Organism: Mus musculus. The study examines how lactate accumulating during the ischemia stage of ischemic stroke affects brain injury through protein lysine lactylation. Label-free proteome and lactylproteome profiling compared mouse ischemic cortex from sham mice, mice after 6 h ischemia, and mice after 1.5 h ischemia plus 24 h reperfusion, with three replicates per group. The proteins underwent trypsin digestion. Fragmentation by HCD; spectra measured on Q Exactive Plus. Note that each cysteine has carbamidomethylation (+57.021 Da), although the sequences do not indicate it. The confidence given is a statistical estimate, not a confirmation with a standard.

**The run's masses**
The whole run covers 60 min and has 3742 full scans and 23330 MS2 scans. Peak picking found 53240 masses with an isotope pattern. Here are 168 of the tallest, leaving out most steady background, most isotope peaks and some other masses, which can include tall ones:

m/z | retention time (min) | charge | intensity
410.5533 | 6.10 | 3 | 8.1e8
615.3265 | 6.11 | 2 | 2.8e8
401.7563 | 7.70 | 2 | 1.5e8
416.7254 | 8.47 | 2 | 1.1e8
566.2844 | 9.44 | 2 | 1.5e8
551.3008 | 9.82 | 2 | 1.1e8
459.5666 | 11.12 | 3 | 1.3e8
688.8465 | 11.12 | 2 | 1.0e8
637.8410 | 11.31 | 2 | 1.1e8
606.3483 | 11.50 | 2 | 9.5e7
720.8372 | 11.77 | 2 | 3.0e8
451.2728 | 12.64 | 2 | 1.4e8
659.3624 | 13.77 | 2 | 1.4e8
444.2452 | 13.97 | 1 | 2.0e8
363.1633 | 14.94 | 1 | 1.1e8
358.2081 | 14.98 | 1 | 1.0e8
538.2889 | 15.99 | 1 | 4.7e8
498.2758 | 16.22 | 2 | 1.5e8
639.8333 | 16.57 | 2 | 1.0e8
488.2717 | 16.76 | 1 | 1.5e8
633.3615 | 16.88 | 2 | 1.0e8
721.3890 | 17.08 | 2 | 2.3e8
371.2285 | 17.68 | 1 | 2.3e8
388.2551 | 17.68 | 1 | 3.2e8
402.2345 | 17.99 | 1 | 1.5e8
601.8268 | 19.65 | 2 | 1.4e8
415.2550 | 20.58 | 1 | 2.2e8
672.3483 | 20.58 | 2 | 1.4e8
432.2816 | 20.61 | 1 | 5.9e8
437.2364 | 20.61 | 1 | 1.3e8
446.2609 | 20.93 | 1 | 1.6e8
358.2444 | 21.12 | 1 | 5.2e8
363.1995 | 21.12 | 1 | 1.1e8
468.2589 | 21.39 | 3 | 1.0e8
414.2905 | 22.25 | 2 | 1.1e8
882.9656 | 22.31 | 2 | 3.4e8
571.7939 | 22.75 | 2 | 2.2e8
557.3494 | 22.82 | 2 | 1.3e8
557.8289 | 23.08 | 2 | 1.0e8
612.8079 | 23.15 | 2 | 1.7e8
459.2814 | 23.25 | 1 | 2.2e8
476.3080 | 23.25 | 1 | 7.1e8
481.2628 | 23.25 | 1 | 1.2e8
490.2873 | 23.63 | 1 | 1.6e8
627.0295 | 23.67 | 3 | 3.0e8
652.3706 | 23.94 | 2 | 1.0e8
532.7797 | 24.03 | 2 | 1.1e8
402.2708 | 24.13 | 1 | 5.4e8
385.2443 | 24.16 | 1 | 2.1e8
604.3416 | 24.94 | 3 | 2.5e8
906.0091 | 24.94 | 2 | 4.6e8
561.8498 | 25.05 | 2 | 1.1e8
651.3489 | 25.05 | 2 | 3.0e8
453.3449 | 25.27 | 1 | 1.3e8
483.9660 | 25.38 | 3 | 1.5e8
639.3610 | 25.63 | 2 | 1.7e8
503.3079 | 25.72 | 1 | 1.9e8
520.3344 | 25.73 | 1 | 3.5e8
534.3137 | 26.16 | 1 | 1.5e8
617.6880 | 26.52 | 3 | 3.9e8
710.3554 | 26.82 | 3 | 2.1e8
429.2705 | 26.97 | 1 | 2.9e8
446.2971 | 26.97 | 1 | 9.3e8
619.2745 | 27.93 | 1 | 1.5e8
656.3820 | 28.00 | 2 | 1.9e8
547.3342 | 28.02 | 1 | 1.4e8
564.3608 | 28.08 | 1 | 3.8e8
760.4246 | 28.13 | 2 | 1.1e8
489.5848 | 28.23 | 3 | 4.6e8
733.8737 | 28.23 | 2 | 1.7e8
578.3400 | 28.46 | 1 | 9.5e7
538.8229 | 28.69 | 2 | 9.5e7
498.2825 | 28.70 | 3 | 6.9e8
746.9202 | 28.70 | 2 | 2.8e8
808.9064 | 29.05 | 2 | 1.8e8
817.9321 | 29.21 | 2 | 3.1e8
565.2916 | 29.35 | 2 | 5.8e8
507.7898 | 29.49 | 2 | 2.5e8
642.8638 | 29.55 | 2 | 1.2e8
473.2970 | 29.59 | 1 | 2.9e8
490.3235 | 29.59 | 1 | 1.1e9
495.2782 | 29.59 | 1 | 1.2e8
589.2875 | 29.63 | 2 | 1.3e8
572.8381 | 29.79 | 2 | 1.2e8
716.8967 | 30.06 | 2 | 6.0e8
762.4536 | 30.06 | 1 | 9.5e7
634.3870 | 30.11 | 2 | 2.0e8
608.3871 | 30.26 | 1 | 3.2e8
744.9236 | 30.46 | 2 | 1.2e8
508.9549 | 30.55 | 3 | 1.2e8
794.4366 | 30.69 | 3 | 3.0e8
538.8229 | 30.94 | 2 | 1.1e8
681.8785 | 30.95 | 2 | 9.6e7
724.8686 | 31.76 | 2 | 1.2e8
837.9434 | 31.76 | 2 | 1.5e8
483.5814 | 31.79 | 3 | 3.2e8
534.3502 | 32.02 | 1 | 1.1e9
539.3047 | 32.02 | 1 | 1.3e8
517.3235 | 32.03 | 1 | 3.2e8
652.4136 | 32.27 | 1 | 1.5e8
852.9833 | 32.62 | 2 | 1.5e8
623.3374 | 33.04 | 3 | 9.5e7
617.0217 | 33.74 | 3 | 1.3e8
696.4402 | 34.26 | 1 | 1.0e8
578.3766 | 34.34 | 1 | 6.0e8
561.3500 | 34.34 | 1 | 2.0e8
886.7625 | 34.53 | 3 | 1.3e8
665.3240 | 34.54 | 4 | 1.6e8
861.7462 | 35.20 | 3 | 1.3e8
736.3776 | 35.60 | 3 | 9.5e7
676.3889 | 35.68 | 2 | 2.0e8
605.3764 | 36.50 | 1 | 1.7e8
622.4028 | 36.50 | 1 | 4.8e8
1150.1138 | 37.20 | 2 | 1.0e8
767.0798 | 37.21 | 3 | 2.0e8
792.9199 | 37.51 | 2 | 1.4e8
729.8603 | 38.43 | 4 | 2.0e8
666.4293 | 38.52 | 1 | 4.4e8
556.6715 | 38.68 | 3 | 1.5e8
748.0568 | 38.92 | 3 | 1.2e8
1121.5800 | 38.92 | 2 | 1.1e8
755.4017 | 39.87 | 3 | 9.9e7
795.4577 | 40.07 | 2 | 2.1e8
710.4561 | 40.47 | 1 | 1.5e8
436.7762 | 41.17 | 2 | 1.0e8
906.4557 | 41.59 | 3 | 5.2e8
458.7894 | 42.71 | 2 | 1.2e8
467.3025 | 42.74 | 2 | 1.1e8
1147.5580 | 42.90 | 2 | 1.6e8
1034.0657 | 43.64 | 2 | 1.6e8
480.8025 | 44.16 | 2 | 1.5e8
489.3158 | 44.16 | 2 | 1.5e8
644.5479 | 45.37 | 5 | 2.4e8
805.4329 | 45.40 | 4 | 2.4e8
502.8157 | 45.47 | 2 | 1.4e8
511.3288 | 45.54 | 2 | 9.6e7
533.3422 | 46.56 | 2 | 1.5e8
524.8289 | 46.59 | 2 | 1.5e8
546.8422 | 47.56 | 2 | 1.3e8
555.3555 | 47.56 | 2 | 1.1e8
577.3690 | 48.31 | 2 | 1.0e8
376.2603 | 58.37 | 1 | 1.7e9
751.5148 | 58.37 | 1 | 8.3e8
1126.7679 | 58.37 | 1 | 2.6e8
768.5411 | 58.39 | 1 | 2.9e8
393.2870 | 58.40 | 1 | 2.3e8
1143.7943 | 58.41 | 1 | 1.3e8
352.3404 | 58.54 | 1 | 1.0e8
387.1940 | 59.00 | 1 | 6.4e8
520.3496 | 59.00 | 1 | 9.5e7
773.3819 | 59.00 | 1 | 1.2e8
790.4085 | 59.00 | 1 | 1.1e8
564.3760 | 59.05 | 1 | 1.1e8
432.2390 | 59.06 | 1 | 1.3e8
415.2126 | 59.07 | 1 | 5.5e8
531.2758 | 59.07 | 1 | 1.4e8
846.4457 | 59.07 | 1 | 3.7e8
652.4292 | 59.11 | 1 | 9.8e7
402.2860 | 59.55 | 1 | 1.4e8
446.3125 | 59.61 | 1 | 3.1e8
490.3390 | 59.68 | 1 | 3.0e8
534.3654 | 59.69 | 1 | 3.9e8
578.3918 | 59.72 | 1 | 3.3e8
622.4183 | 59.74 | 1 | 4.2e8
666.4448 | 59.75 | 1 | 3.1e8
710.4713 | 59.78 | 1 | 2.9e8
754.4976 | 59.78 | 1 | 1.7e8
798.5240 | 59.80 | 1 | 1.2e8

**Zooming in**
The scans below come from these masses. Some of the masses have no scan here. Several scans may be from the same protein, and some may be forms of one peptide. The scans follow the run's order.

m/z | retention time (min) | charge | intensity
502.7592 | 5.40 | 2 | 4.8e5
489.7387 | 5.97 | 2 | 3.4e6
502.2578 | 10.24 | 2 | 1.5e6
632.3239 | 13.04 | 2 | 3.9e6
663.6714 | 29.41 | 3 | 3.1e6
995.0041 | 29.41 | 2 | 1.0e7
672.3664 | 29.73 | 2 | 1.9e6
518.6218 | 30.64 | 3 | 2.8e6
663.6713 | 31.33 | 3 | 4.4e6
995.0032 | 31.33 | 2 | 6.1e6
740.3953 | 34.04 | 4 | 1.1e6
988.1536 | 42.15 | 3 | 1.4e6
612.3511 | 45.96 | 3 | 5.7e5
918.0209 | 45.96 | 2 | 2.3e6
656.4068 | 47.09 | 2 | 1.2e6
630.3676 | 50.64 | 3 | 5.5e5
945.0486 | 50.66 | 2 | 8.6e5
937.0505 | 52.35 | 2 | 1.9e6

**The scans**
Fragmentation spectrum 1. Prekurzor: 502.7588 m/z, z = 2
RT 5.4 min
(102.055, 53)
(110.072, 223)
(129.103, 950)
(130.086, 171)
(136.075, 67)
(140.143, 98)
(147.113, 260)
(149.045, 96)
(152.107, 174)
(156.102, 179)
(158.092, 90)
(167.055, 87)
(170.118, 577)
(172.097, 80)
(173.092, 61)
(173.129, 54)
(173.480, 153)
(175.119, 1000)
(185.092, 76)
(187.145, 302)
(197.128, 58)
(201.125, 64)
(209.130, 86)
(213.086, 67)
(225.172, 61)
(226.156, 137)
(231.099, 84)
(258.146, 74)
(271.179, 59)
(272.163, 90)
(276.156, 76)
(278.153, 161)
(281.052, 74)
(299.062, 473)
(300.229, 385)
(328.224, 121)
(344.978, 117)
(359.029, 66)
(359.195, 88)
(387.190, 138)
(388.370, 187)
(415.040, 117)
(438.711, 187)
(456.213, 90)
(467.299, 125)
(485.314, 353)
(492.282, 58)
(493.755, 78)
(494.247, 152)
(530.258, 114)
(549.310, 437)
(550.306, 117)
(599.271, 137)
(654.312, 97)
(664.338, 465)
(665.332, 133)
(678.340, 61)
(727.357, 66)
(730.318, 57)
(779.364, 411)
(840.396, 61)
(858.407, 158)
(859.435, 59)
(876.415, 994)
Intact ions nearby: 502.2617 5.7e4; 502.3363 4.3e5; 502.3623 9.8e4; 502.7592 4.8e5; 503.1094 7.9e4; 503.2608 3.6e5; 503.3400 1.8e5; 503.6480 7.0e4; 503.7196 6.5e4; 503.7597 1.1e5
Peak annotations: 147.113 [y1 +K] | 278.153 [y2 +M] | 492.282 [y3 +K[+86.0368]] | 549.310 [y4 +G] | 664.338 [y5 +D] | 779.364 [y6 +D] | 876.415 [y7 +P] | 438.711 [y7++] | 226.156 [b2 +KP] | 456.213 [b4 +DD] | 727.357 [b6 +GK[+86.0368]] | 858.407 [b7 +M] | 129.103 [y1-H2O] | 130.086 [y1-NH3] | 209.130 [b2-NH3] | 840.396 [b7-H2O] | 493.755 [precursor-H2O++] | 494.247 [precursor-NH3++] | 387.190 [internal DGK[+86.0368]] | 599.271 [internal PDDGK[+86.0368]]
Possible peptides:
* KPDDGK[+86.0368]MK [likely, 75%]

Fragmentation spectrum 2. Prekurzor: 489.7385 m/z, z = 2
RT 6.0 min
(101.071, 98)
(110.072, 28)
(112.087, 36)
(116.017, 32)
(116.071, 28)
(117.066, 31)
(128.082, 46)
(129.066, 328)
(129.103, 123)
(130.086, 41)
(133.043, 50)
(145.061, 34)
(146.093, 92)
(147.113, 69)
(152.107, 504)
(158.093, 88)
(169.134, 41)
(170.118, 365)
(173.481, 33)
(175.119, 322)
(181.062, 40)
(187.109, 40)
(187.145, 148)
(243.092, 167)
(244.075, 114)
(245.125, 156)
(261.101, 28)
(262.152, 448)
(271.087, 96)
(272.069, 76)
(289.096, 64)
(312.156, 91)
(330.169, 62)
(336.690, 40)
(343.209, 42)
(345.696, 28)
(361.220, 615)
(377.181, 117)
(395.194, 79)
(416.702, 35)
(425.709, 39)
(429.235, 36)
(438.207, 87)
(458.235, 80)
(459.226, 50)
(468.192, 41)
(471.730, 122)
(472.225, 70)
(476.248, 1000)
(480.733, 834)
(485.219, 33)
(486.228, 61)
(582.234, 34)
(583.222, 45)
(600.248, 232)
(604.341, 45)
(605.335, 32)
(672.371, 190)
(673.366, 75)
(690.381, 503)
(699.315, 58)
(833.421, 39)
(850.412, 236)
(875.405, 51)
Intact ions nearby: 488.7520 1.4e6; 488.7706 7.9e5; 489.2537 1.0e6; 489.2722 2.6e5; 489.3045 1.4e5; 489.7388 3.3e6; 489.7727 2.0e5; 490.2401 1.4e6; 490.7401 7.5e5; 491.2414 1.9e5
Peak annotations: 175.119 [y1 +R] | 262.152 [y2 +S] | 361.220 [y3 +V] | 476.248 [y4 +D] | 690.381 [y5 +K[+86.0368]] | 345.696 [y5++] | 850.412 [y6 +C] | 425.709 [y6++] | 289.096 [b2 +QC] | 158.093 [y1-NH3] | 245.125 [y2-NH3] | 343.209 [y3-H2O] | 458.235 [y4-H2O] | 459.226 [y4-NH3] | 672.371 [y5-H2O] | 336.690 [y5-H2O++] | 416.702 [y6-H2O++] | 271.087 [b2-H2O] | 272.069 [b2-NH3] | 485.219 [b3-H2O] | 600.248 [b4-H2O] | 699.315 [b5-H2O] | 101.071 [a1] | 261.101 [a2] | 480.733 [precursor-H2O++] | 187.109 [internal VS] | 330.169 [internal K[+86.0368]D] | 429.235 [internal K[+86.0368]DV] | 112.087 [Imm-R-NH3] | 133.043 [Imm-C(cam)]
Possible peptides:
* QCK[+86.0368]DVSR [probable, 90%]

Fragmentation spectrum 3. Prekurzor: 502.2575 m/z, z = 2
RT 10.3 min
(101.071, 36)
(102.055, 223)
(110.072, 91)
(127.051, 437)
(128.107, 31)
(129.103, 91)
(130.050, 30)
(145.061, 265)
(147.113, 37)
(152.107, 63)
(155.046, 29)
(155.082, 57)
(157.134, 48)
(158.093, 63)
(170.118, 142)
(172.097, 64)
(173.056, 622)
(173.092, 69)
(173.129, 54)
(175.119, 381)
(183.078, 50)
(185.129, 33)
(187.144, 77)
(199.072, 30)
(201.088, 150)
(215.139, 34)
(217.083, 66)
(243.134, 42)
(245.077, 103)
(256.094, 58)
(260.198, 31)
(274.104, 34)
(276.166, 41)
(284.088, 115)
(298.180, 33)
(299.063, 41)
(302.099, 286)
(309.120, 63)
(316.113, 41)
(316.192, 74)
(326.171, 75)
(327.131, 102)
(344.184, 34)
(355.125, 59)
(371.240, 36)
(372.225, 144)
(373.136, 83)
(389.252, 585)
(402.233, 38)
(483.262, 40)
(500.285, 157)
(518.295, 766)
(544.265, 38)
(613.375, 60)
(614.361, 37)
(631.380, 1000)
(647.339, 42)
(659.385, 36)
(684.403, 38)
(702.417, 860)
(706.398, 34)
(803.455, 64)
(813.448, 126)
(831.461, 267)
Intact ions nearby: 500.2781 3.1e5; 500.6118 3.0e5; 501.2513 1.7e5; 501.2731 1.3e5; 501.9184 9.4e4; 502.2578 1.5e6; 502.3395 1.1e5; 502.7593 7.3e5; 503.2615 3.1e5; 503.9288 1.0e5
Peak annotations: 175.119 [y1 +R] | 389.252 [y2 +K[+86.0368]] | 518.295 [y3 +E] | 631.380 [y4 +L] | 316.192 [y4++] | 702.417 [y5 +A] | 831.461 [y6 +E] | 173.056 [b2 +GD] | 302.099 [b3 +E] | 373.136 [b4 +A] | 158.093 [y1-NH3] | 371.240 [y2-H2O] | 372.225 [y2-NH3] | 500.285 [y3-H2O] | 613.375 [y4-H2O] | 684.403 [y5-H2O] | 813.448 [y6-H2O] | 155.046 [b2-H2O] | 284.088 [b3-H2O] | 355.125 [b4-H2O] | 145.061 [a2] | 274.104 [a3] | 157.134 [internal AL-CO] | 173.092 [internal EA-CO] | 183.078 [internal EA-H2O] | 185.129 [internal AL] | 201.088 [internal EA] | 215.139 [internal LE-CO] | 217.083 [internal DE-CO] | 243.134 [internal LE] | 245.077 [internal DE] | 316.113 [internal DEA] | 326.171 [internal EK[+86.0368]-H2O] | 344.184 [internal EK[+86.0368]] | 102.055 [Imm-E]
Possible peptides:
* GDEALEK[+86.0368]R [probable, 90%]

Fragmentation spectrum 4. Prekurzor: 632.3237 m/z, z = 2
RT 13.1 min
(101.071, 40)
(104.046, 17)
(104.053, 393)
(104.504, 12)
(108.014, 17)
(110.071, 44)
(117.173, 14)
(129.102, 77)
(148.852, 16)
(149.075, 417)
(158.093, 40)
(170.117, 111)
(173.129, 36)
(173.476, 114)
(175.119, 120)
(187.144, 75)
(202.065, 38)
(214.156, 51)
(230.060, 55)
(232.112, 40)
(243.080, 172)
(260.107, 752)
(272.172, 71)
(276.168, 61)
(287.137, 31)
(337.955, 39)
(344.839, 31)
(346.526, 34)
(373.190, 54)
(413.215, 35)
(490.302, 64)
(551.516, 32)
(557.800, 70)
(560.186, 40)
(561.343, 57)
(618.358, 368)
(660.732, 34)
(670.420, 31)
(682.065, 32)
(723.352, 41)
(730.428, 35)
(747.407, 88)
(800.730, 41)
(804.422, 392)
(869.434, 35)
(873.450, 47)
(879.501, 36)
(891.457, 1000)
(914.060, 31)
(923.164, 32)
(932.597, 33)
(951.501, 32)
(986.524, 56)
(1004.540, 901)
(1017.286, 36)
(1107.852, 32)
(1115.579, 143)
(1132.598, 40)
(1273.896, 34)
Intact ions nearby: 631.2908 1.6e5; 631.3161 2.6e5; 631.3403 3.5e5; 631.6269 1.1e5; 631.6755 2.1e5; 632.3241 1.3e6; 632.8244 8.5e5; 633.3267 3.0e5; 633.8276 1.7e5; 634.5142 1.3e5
Peak annotations: 175.119 [y1 +R] | 276.168 [y2 +T] | 490.302 [y3 +K[+86.0368]] | 561.343 [y4 +A] | 618.358 [y5 +G] | 747.407 [y6 +E] | 804.422 [y7 +G] | 891.457 [y8 +S] | 1004.540 [y9 +L] | 1132.598 [y10 +Q] | 260.107 [b2 +MQ] | 373.190 [b3 +L] | 158.093 [y1-NH3] | 873.450 [y8-H2O] | 986.524 [y9-H2O] | 1115.579 [y10-NH3] | 557.800 [y10-H2O++] | 243.080 [b2-NH3] | 232.112 [a2] | 101.071 [Imm-Q] | 104.053 [Imm-M]
Possible peptides:
* MQLSGEGAK[+86.0368]TR [probable, 90%]

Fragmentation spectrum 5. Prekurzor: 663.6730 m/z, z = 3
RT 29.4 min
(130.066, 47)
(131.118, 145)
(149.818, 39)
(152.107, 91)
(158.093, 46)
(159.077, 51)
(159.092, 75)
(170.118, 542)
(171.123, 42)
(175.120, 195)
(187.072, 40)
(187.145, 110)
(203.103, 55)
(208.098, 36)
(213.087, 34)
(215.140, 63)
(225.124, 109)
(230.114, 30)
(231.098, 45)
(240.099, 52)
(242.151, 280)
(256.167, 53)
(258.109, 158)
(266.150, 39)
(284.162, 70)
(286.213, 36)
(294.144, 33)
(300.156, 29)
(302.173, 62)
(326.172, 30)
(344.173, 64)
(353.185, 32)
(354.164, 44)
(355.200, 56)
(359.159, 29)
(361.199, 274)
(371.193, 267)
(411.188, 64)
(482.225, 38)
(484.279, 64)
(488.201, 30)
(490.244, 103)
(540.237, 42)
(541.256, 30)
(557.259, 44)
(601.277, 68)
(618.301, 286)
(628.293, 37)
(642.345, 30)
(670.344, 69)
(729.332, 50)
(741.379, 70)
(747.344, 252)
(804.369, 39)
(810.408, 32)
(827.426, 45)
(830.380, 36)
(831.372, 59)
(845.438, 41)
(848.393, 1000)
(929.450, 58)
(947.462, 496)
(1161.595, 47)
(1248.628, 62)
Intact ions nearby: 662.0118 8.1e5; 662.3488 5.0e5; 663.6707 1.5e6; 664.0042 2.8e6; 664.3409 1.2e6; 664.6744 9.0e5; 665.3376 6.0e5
Peak annotations: 175.120 [y1 +R] | 361.199 [y2 +W] | 490.244 [y3 +E] | 618.301 [y4 +Q] | 747.344 [y5 +E] | 848.393 [y6 +T] | 947.462 [y7 +V] | 1161.595 [y8 +K[+86.0368]] | 1248.628 [y9 +S] | 242.151 [b2 +LQ] | 371.193 [b3 +E] | 484.279 [b4 +L] | 670.344 [b6 +DA] | 741.379 [b7 +A] | 158.093 [y1-NH3] | 344.173 [y2-NH3] | 601.277 [y4-NH3] | 729.332 [y5-H2O] | 830.380 [y6-H2O] | 831.372 [y6-NH3] | 929.450 [y7-H2O] | 225.124 [b2-NH3] | 353.185 [b3-H2O] | 354.164 [b3-NH3] | 810.408 [b8-H2O] | 642.345 [a6] | 159.077 [internal AS] | 187.072 [internal DA] | 203.103 [internal TE-CO] | 213.087 [internal TE-H2O] | 230.114 [internal AAS] | 231.098 [internal TE] | 240.099 [internal QE-H2O] | 258.109 [internal QE] | 284.162 [internal SK[+86.0368]-H2O] | 300.156 [internal LDA] | 302.173 [internal SK[+86.0368]] | 359.159 [internal TEQ] | 488.201 [internal TEQE] | 159.092 [Imm-W]
Possible peptides:
* LQELDAASK[+86.0368]VTEQEWR [probable, 90%]

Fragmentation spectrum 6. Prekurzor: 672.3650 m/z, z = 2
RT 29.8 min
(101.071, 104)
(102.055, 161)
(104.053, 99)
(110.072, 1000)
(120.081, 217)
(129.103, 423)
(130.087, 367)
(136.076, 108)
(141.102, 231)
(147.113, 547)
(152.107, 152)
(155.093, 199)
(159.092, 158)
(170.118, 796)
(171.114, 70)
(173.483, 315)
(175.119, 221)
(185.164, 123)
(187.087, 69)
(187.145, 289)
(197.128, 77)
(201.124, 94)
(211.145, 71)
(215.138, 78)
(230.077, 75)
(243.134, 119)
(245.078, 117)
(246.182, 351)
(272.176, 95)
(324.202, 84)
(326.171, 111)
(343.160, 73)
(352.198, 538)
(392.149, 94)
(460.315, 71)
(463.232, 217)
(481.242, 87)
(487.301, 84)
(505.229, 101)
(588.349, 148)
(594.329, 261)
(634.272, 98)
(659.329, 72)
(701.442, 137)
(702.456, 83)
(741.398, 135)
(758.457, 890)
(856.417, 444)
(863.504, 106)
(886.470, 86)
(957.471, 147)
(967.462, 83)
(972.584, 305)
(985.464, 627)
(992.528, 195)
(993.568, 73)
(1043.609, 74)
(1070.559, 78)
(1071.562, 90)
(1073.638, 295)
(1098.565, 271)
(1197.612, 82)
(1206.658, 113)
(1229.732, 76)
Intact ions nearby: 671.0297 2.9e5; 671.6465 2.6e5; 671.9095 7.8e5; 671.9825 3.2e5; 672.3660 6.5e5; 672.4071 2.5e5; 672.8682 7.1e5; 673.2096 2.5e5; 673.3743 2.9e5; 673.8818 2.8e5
Peak annotations: 147.113 [y1 +K] | 246.182 [y2 +V] | 863.504 [y7] | 992.528 [y8 +E] | 1206.658 [y9 +K[+86.0368]] | 352.198 [b2 +HK[+86.0368]] | 481.242 [b3 +E] | 594.329 [b4 +L] | 741.398 [b5 +F] | 856.417 [b6 +D] | 985.464 [b7 +E] | 1098.565 [b8 +L] | 1197.612 [b9 +V] | 129.103 [y1-H2O] | 130.087 [y1-NH3] | 463.232 [b3-H2O] | 967.462 [b7-H2O] | 324.202 [a2] | 957.471 [a7] | 1070.559 [a8] | 215.138 [internal EL-CO] | 243.134 [internal EL] | 245.078 [internal DE] | 392.149 [internal FDE] | 505.229 [internal ELFD] | 102.055 [Imm-E] | 110.072 [Imm-H] | 120.081 [Imm-F] | 1071.562 [a8 isotope]
Possible peptides:
* HK[+86.0368]ELFDELVK [probable, 90%]

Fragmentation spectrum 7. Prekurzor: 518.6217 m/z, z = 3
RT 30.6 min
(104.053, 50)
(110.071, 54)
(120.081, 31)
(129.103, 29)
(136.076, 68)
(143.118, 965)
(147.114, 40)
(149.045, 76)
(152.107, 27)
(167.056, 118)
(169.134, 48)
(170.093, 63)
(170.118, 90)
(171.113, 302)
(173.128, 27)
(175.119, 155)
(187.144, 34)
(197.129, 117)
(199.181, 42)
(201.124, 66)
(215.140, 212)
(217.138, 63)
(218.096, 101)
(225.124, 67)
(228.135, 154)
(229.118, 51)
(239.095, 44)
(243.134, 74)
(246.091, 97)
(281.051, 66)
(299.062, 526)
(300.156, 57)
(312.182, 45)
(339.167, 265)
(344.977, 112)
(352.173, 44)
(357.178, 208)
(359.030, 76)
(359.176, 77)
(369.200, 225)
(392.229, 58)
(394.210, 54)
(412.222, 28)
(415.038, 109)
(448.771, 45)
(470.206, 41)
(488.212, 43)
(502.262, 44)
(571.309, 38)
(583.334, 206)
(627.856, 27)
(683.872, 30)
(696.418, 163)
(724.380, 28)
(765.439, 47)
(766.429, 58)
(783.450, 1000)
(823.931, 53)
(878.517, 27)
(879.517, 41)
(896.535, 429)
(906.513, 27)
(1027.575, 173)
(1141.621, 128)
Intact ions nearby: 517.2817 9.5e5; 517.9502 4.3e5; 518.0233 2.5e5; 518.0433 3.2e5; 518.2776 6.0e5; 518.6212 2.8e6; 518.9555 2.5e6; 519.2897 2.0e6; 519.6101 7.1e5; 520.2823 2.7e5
Peak annotations: 175.119 [y1 +R] | 312.182 [y2 +H] | 369.200 [y3 +G] | 583.334 [y4 +K[+86.0368]] | 696.418 [y5 +L] | 783.450 [y6 +S] | 392.229 [y6++] | 896.535 [y7 +I] | 448.771 [y7++] | 1027.575 [y8 +M] | 1141.621 [y9 +N] | 571.309 [y9++] | 627.856 [y10++ +L] | 171.113 [b2 +AV] | 300.156 [b3 +E] | 352.173 [y3-NH3] | 765.439 [y6-H2O] | 766.429 [y6-NH3] | 878.517 [y7-H2O] | 143.118 [a2] | 173.128 [internal IS-CO] | 201.124 [internal IS] | 215.140 [internal EL-CO] | 218.096 [internal NM-CO] | 225.124 [internal EL-H2O] | 228.135 [internal LN] | 229.118 [internal VE] | 243.134 [internal EL] | 246.091 [internal NM] | 339.167 [internal ELN-H2O] | 357.178 [internal ELN] | 359.176 [internal LNM] | 104.053 [Imm-M] | 110.071 [Imm-H]
Possible peptides:
* AVELNMISLK[+86.0368]GHR [probable, 90%]

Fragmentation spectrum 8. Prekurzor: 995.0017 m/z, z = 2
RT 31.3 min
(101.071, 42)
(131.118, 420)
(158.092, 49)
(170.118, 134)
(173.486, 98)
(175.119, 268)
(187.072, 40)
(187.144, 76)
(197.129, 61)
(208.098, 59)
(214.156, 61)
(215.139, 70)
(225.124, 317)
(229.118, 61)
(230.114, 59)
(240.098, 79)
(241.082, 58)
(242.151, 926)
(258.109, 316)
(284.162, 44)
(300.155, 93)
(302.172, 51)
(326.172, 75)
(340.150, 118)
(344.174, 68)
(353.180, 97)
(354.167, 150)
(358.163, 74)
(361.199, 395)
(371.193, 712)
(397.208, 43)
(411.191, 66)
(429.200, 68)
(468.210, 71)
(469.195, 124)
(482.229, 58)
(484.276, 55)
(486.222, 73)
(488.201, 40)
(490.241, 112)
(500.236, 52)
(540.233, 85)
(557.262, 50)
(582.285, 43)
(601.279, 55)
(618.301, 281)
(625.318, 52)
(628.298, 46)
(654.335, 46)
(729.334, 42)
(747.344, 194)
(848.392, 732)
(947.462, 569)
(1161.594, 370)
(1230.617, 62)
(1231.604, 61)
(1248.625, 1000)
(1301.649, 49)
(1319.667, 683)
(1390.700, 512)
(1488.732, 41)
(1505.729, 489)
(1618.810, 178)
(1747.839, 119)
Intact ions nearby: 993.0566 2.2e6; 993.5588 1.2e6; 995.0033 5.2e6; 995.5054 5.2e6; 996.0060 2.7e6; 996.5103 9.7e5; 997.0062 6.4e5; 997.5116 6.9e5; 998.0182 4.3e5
Same neutral mass as scan 5, at another charge, but 2 min later. Shared peaks include scan 5's y2, y3, y4, y5, y6, y7, y8 and y9.
Peak annotations: 175.119 [y1 +R] | 361.199 [y2 +W] | 490.241 [y3 +E] | 618.301 [y4 +Q] | 747.344 [y5 +E] | 848.392 [y6 +T] | 947.462 [y7 +V] | 1161.594 [y8 +K[+86.0368]] | 1248.625 [y9 +S] | 1319.667 [y10 +A] | 1390.700 [y11 +A] | 1505.729 [y12 +D] | 1618.810 [y13 +L] | 1747.839 [y14 +E] | 242.151 [b2 +LQ] | 371.193 [b3 +E] | 484.276 [b4 +L] | 158.092 [y1-NH3] | 344.174 [y2-NH3] | 601.279 [y4-NH3] | 729.334 [y5-H2O] | 1230.617 [y9-H2O] | 1231.604 [y9-NH3] | 1301.649 [y10-H2O] | 225.124 [b2-NH3] | 353.180 [b3-H2O] | 354.167 [b3-NH3] | 214.156 [a2] | 187.072 [internal DA] | 229.118 [internal LD] | 230.114 [internal AAS] | 240.098 [internal QE-H2O] | 258.109 [internal QE] | 284.162 [internal SK[+86.0368]-H2O] | 300.155 [internal LDA] | 302.172 [internal SK[+86.0368]] | 340.150 [internal ELD-H2O] | 358.163 [internal ELD] | 429.200 [internal ELDA] | 486.222 [internal QELD] | 488.201 [internal TEQE] | 101.071 [Imm-Q]
Possible peptides:
* LQELDAASK[+86.0368]VTEQEWR [probable, 90%]

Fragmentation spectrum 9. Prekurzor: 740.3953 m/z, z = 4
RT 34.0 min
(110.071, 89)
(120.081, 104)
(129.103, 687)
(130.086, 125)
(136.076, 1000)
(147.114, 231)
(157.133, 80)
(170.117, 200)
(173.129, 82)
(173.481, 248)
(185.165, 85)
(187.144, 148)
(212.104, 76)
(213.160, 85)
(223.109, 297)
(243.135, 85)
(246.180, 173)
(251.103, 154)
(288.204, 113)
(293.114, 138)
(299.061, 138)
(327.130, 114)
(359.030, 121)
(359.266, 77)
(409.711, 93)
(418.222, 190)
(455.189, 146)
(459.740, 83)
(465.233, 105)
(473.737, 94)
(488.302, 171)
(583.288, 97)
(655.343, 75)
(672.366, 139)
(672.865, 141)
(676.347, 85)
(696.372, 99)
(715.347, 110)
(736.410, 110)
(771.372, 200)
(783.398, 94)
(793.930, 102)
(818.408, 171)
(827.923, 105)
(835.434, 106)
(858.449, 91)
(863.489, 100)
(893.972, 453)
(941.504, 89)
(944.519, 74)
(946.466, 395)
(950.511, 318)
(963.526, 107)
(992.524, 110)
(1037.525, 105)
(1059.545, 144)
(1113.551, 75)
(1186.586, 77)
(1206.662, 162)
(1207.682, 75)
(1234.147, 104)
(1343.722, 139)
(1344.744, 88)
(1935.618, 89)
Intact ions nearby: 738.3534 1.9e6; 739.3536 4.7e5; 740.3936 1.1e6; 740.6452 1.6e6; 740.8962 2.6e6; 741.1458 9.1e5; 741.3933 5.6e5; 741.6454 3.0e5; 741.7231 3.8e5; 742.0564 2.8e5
Compared with scan 6, the neutral mass is about 1614.84 Da heavier. Shared peaks include scan 6's y1, y2, y7, y8 and y9.
Peak annotations: 147.114 [y1 +K] | 246.180 [y2 +V] | 359.266 [y3 +L] | 488.302 [y4 +E] | 863.489 [y7 +LFD] | 992.524 [y8 +E] | 1206.662 [y9 +K[+86.0368]] | 1343.722 [y10 +H] | 672.366 [y10++] | 736.410 [y11++ +K] | 793.930 [y12++ +D] | 858.449 [y13++ +E] | 893.972 [y14++ +A] | 950.511 [y15++ +L] | 1234.147 [y20++] | 251.103 [b2 +YS] | 818.408 [b7] | 409.711 [b7++] | 946.466 [b8 +Q] | 473.737 [b8++] | 1059.545 [b9 +I] | 129.103 [y1-H2O] | 130.086 [y1-NH3] | 941.504 [y15-H2O++] | 223.109 [a2] | 185.165 [internal LV-CO] | 212.104 [internal PN] | 213.160 [internal LV] | 243.135 [internal EL] | 327.130 [internal PND] | 455.189 [internal PNDQ] | 110.071 [Imm-H] | 120.081 [Imm-F] | 136.076 [Imm-Y] | 672.865 [y10++ isotope]
Possible peptides:
* YSLKPNDQILAEDKHK[+86.0368]ELFDELVK [probable, 90%]

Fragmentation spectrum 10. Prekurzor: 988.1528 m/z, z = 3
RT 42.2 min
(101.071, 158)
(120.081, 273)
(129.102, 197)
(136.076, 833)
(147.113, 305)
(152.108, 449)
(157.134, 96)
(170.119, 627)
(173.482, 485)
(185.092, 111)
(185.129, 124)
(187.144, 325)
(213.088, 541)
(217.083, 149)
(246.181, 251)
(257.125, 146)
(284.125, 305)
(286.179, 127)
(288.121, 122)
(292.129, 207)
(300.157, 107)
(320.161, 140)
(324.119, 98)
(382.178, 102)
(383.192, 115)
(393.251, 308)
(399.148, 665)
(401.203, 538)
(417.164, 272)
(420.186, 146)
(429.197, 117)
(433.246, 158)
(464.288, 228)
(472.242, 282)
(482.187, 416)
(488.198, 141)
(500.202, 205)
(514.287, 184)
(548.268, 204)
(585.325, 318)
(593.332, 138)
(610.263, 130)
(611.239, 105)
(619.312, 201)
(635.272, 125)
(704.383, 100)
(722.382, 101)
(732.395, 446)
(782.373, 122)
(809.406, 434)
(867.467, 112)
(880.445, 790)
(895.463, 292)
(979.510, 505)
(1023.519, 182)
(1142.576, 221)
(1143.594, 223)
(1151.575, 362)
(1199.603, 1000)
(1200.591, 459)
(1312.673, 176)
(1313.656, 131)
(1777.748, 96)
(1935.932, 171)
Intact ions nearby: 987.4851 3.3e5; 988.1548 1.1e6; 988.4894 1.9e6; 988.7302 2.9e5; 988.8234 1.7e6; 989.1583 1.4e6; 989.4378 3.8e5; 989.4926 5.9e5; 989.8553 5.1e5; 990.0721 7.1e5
Peak annotations: 147.113 [y1 +K] | 246.181 [y2 +V] | 393.251 [y3 +F] | 464.288 [y4 +A] | 593.332 [y5 +E] | 722.382 [y6 +E] | 809.406 [y7 +S] | 880.445 [y8 +A] | 979.510 [y9 +V] | 1142.576 [y10 +Y] | 1199.603 [y11 +G] | 1312.673 [y12 +I] | 185.129 [b2 +IA] | 300.157 [b3 +D] | 514.287 [b4 +K[+86.0368]] | 585.325 [b5 +A] | 732.395 [b6 +F] | 895.463 [b7 +Y] | 1023.519 [b8 +Q] | 1151.575 [b9 +Q] | 129.102 [y1-H2O] | 157.134 [a2] | 867.467 [a7] | 185.092 [internal PD-CO] | 213.088 [internal PD] | 217.083 [internal DT] | 257.125 [internal QQ] | 284.125 [internal PDA] | 286.179 [internal K[+86.0368]A] | 288.121 [internal ADT] | 292.129 [internal YQ] | 320.161 [internal GYV] | 382.178 [internal AFY] | 401.203 [internal ADK[+86.0368]] | 417.164 [internal ASEE] | 420.186 [internal YQQ] | 433.246 [internal K[+86.0368]AF] | 472.242 [internal ADK[+86.0368]A] | 500.202 [internal PDADT] | 101.071 [Imm-Q] | 120.081 [Imm-F] | 136.076 [Imm-Y]
Possible peptides:
* IADK[+86.0368]AFYQQPDADTIGYVASEEAFVK [probable, 90%]

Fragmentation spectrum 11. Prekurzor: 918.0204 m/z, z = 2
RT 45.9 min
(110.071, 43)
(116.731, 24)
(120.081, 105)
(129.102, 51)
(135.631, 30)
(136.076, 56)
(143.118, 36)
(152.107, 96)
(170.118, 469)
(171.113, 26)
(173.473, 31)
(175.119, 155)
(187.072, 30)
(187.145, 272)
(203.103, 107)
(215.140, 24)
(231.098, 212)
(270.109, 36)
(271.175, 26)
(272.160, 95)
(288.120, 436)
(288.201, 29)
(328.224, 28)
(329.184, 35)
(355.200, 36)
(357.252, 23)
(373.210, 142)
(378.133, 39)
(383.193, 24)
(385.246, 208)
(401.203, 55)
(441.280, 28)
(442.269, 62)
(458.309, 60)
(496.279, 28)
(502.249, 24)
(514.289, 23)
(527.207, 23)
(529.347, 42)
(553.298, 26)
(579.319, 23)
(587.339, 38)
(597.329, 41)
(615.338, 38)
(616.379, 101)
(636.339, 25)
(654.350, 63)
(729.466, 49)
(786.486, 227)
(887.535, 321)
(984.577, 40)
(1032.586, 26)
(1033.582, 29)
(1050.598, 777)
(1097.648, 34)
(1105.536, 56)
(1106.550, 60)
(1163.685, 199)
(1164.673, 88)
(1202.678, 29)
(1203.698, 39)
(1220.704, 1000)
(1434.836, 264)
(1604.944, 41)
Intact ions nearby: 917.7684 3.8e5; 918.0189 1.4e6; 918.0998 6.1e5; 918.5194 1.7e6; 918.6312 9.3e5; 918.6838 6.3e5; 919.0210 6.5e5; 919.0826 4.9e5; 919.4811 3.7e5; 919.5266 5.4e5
Peak annotations: 175.119 [y1 +R] | 288.201 [y2 +L] | 458.309 [y4 +GL] | 529.347 [y5 +A] | 616.379 [y6 +S] | 729.466 [y7 +L] | 786.486 [y8 +G] | 887.535 [y9 +T] | 1050.598 [y10 +Y] | 1163.685 [y11 +I] | 1220.704 [y12 +G] | 1434.836 [y13 +K[+86.0368]] | 1604.944 [y15 +GL] | 231.098 [b2 +TE] | 288.120 [b3 +G] | 401.203 [b4 +L] | 615.338 [b5 +K[+86.0368]] | 271.175 [y2-NH3] | 441.280 [y4-NH3] | 1032.586 [y10-H2O] | 270.109 [b3-H2O] | 383.193 [b4-H2O] | 597.329 [b5-H2O] | 654.350 [b6-H2O] | 203.103 [a2] | 373.210 [a4] | 587.339 [a5] | 143.118 [internal GL-CO] | 171.113 [internal GL] | 187.072 [internal EG] | 272.160 [internal K[+86.0368]G] | 328.224 [internal LK[+86.0368]] | 329.184 [internal GLSA] | 385.246 [internal GLK[+86.0368]] | 442.269 [internal GLK[+86.0368]G] | 514.289 [internal EGLK[+86.0368]] | 136.076 [Imm-Y] | 1033.582 [y10-H2O isotope]
Possible peptides:
* TEGLK[+86.0368]GIYTGLSAGLLR [probable, 90%]

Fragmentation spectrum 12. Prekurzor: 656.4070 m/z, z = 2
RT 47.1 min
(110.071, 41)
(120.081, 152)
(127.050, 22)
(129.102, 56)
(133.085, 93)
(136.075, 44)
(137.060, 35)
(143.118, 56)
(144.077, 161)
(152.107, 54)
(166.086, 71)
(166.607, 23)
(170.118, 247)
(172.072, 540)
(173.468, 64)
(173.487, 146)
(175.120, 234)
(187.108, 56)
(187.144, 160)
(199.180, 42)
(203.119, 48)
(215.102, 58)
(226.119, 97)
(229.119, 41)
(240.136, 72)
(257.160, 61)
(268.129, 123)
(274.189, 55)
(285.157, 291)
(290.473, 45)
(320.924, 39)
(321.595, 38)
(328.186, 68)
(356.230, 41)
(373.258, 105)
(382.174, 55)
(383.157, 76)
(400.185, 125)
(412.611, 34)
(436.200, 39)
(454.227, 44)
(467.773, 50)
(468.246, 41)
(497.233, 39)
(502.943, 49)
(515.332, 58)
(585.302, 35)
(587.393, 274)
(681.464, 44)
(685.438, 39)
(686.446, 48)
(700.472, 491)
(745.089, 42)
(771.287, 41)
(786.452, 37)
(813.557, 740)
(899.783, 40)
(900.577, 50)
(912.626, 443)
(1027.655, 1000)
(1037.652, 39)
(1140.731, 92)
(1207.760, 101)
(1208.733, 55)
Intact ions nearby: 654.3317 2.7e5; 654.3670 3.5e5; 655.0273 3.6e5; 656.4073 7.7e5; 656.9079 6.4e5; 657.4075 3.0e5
Peak annotations: 175.120 [y1 +R] | 274.189 [y2 +V] | 373.258 [y3 +V] | 587.393 [y4 +K[+86.0368]] | 700.472 [y5 +L] | 813.557 [y6 +L] | 912.626 [y7 +V] | 1027.655 [y8 +D] | 1140.731 [y9 +L] | 172.072 [b2 +NG] | 285.157 [b3 +L] | 400.185 [b4 +D] | 356.230 [y3-NH3] | 268.129 [b3-NH3] | 382.174 [b4-H2O] | 383.157 [b4-NH3] | 144.077 [a2] | 257.160 [a3] | 187.108 [internal DV-CO] | 215.102 [internal DV] | 229.119 [internal LD] | 328.186 [internal LDV]
Possible peptides:
* NGLDVLLK[+86.0368]VVR [probable, 90%]

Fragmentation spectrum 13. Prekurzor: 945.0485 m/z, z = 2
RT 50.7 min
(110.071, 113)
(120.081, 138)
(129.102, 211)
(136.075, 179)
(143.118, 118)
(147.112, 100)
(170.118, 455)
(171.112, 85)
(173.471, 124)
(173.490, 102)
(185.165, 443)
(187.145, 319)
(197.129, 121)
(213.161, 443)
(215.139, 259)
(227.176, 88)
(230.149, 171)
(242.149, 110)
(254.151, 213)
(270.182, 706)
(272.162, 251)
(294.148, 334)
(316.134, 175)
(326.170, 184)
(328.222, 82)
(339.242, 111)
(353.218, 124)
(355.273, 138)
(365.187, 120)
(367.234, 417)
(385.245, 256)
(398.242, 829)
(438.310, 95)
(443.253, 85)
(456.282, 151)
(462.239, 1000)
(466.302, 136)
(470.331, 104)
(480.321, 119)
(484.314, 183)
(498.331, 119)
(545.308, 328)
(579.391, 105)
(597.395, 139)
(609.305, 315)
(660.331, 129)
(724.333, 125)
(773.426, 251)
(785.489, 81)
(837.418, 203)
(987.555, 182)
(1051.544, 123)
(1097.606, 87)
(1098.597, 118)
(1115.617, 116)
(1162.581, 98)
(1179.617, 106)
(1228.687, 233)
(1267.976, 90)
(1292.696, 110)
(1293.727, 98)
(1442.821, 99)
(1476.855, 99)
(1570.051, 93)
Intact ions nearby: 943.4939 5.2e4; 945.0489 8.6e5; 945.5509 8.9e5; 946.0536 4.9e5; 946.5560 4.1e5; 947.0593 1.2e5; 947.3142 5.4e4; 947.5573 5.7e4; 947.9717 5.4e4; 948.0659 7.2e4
Peak annotations: 147.112 [y1 +K] | 294.148 [y2 +M[+15.9949]] | 365.187 [y3 +A] | 462.239 [y4 +P] | 609.305 [y5 +F] | 724.333 [y6 +D] | 837.418 [y7 +L] | 1051.544 [y8 +K[+86.0368]] | 1179.617 [y9 +Q] | 1292.696 [y10 +L] | 213.161 [b2 +VL] | 270.182 [b3 +G] | 484.314 [b5 +LT] | 597.395 [b6 +L] | 129.102 [y1-H2O] | 230.149 [y2-CH4SO] | 398.242 [y4-CH4SO] | 545.308 [y5-CH4SO] | 987.555 [y8-CH4SO] | 1115.617 [y9-CH4SO] | 1162.581 [y9-NH3] | 1228.687 [y10-CH4SO] | 1442.821 [y12-CH4SO] | 466.302 [b5-H2O] | 579.391 [b6-H2O] | 185.165 [a2] | 254.151 [internal GLT-H2O] | 272.162 [internal GLT] | 316.134 [internal PAM[+15.9949]] | 328.222 [internal LTL] | 385.245 [internal LGLT] | 443.253 [internal K[+86.0368]LD] | 456.282 [internal LQK[+86.0368]] | 120.081 [Imm-F]
Possible peptides:
* VLGLTLLQK[+86.0368]LDFPAM[+15.9949]K [probable, 90%]

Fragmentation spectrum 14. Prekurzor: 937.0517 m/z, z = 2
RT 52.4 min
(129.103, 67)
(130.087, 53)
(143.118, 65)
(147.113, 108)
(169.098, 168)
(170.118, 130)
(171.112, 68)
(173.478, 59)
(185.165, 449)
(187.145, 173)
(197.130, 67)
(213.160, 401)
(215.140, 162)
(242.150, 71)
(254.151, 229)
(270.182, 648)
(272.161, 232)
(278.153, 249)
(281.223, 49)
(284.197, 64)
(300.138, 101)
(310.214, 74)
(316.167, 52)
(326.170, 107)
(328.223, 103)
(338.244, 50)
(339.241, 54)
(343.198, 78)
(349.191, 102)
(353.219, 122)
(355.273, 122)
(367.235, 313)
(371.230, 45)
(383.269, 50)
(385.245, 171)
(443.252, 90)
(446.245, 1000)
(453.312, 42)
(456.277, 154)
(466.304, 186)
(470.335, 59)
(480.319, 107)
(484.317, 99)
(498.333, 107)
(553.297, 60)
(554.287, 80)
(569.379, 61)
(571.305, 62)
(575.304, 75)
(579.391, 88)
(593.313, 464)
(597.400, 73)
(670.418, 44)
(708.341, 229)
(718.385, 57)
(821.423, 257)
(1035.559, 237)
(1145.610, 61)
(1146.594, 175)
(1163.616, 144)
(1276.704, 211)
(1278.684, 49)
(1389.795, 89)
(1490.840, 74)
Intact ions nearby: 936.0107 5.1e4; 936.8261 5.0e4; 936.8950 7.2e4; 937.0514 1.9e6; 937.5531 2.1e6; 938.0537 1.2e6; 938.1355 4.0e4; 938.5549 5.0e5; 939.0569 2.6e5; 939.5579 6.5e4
Relative to scan 13, this peptide measures about 15.99 Da lighter. Shared peaks include scan 13's b2, b3, b5, b6 and y1. Shifted by that mass: scan 13's y2 to 278.153, y3 to 349.191, y4 to 446.245, y5 to 593.313, y6 to 708.341.
Peak annotations: 147.113 [y1 +K] | 278.153 [y2 +M] | 349.191 [y3 +A] | 446.245 [y4 +P] | 593.313 [y5 +F] | 708.341 [y6 +D] | 821.423 [y7 +L] | 1035.559 [y8 +K[+86.0368]] | 1163.616 [y9 +Q] | 1276.704 [y10 +L] | 1389.795 [y11 +L] | 1490.840 [y12 +T] | 213.160 [b2 +VL] | 270.182 [b3 +G] | 383.269 [b4 +L] | 484.317 [b5 +T] | 597.400 [b6 +L] | 129.103 [y1-H2O] | 130.087 [y1-NH3] | 1145.610 [y9-H2O] | 1146.594 [y9-NH3] | 466.304 [b5-H2O] | 579.391 [b6-H2O] | 185.165 [a2] | 355.273 [a4] | 143.118 [internal LG-CO] | 169.098 [internal PA] | 171.112 [internal LG] | 187.145 [internal LT-CO] | 197.130 [internal LT-H2O] | 215.140 [internal LT] | 242.150 [internal LQ] | 254.151 [internal GLT-H2O] | 272.161 [internal GLT] | 284.197 [internal LGL] | 300.138 [internal PAM] | 316.167 [internal FPA] | 328.223 [internal K[+86.0368]L] | 343.198 [internal QK[+86.0368]] | 385.245 [internal LGLT] | 443.252 [internal K[+86.0368]LD]
Possible peptides:
* VLGLTLLQK[+86.0368]LDFPAMK [probable, 90%]

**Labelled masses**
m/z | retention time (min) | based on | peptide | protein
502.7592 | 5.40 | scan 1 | KPDDGK[+86.0368]MK (uncertain) | Glo1, if the peptide is right
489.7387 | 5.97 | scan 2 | QCK[+86.0368]DVSR | Cltb
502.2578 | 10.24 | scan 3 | GDEALEK[+86.0368]R | Psat1
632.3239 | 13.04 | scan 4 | MQLSGEGAK[+86.0368]TR | Slc25a11
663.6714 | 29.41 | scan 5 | LQELDAASK[+86.0368]VTEQEWR | Cltb
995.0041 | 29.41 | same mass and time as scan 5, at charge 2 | LQELDAASK[+86.0368]VTEQEWR | Cltb
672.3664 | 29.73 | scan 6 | HK[+86.0368]ELFDELVK | Adk
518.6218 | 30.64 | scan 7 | AVELNMISLK[+86.0368]GHR | Psat1
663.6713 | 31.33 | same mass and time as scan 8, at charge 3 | LQELDAASK[+86.0368]VTEQEWR | Cltb
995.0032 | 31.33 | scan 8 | LQELDAASK[+86.0368]VTEQEWR | Cltb
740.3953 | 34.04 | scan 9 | YSLKPNDQILAEDKHK[+86.0368]ELFDELVK | Adk
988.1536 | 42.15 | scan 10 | IADK[+86.0368]AFYQQPDADTIGYVASEEAFVK | Cltb
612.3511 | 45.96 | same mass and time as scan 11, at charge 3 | TEGLK[+86.0368]GIYTGLSAGLLR | Slc25a11
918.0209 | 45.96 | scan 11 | TEGLK[+86.0368]GIYTGLSAGLLR | Slc25a11
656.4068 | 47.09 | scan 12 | NGLDVLLK[+86.0368]VVR | Slc25a11
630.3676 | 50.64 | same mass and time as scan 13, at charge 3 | VLGLTLLQK[+86.0368]LDFPAM[+15.9949]K | Glo1
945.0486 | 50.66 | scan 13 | VLGLTLLQK[+86.0368]LDFPAM[+15.9949]K | Glo1
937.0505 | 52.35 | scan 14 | VLGLTLLQK[+86.0368]LDFPAMK | Glo1

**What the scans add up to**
- Scans 2, 5, 8 and 10: 3 peptides of Clathrin light chain B (Cltb, Q6IRU5). These scans cover residues 114-129, 156-181 and 208-214 of its 229 residues.
- Scans 3 and 7: 2 peptides of Phosphoserine aminotransferase (Psat1, Q99K85). These scans cover residues 312-319 and 324-336 of its 370 residues.
- Scans 4, 11 and 12: 3 peptides of Mitochondrial 2-oxoglutarate/malate carrier protein (Slc25a11, Q9CR62). These scans cover residues 49-59, 74-90 and 261-271 of its 314 residues.
- Scans 6 and 9: 2 peptides of Adenosine kinase (Adk, P55264). These scans cover residues 47-70 of its 361 residues.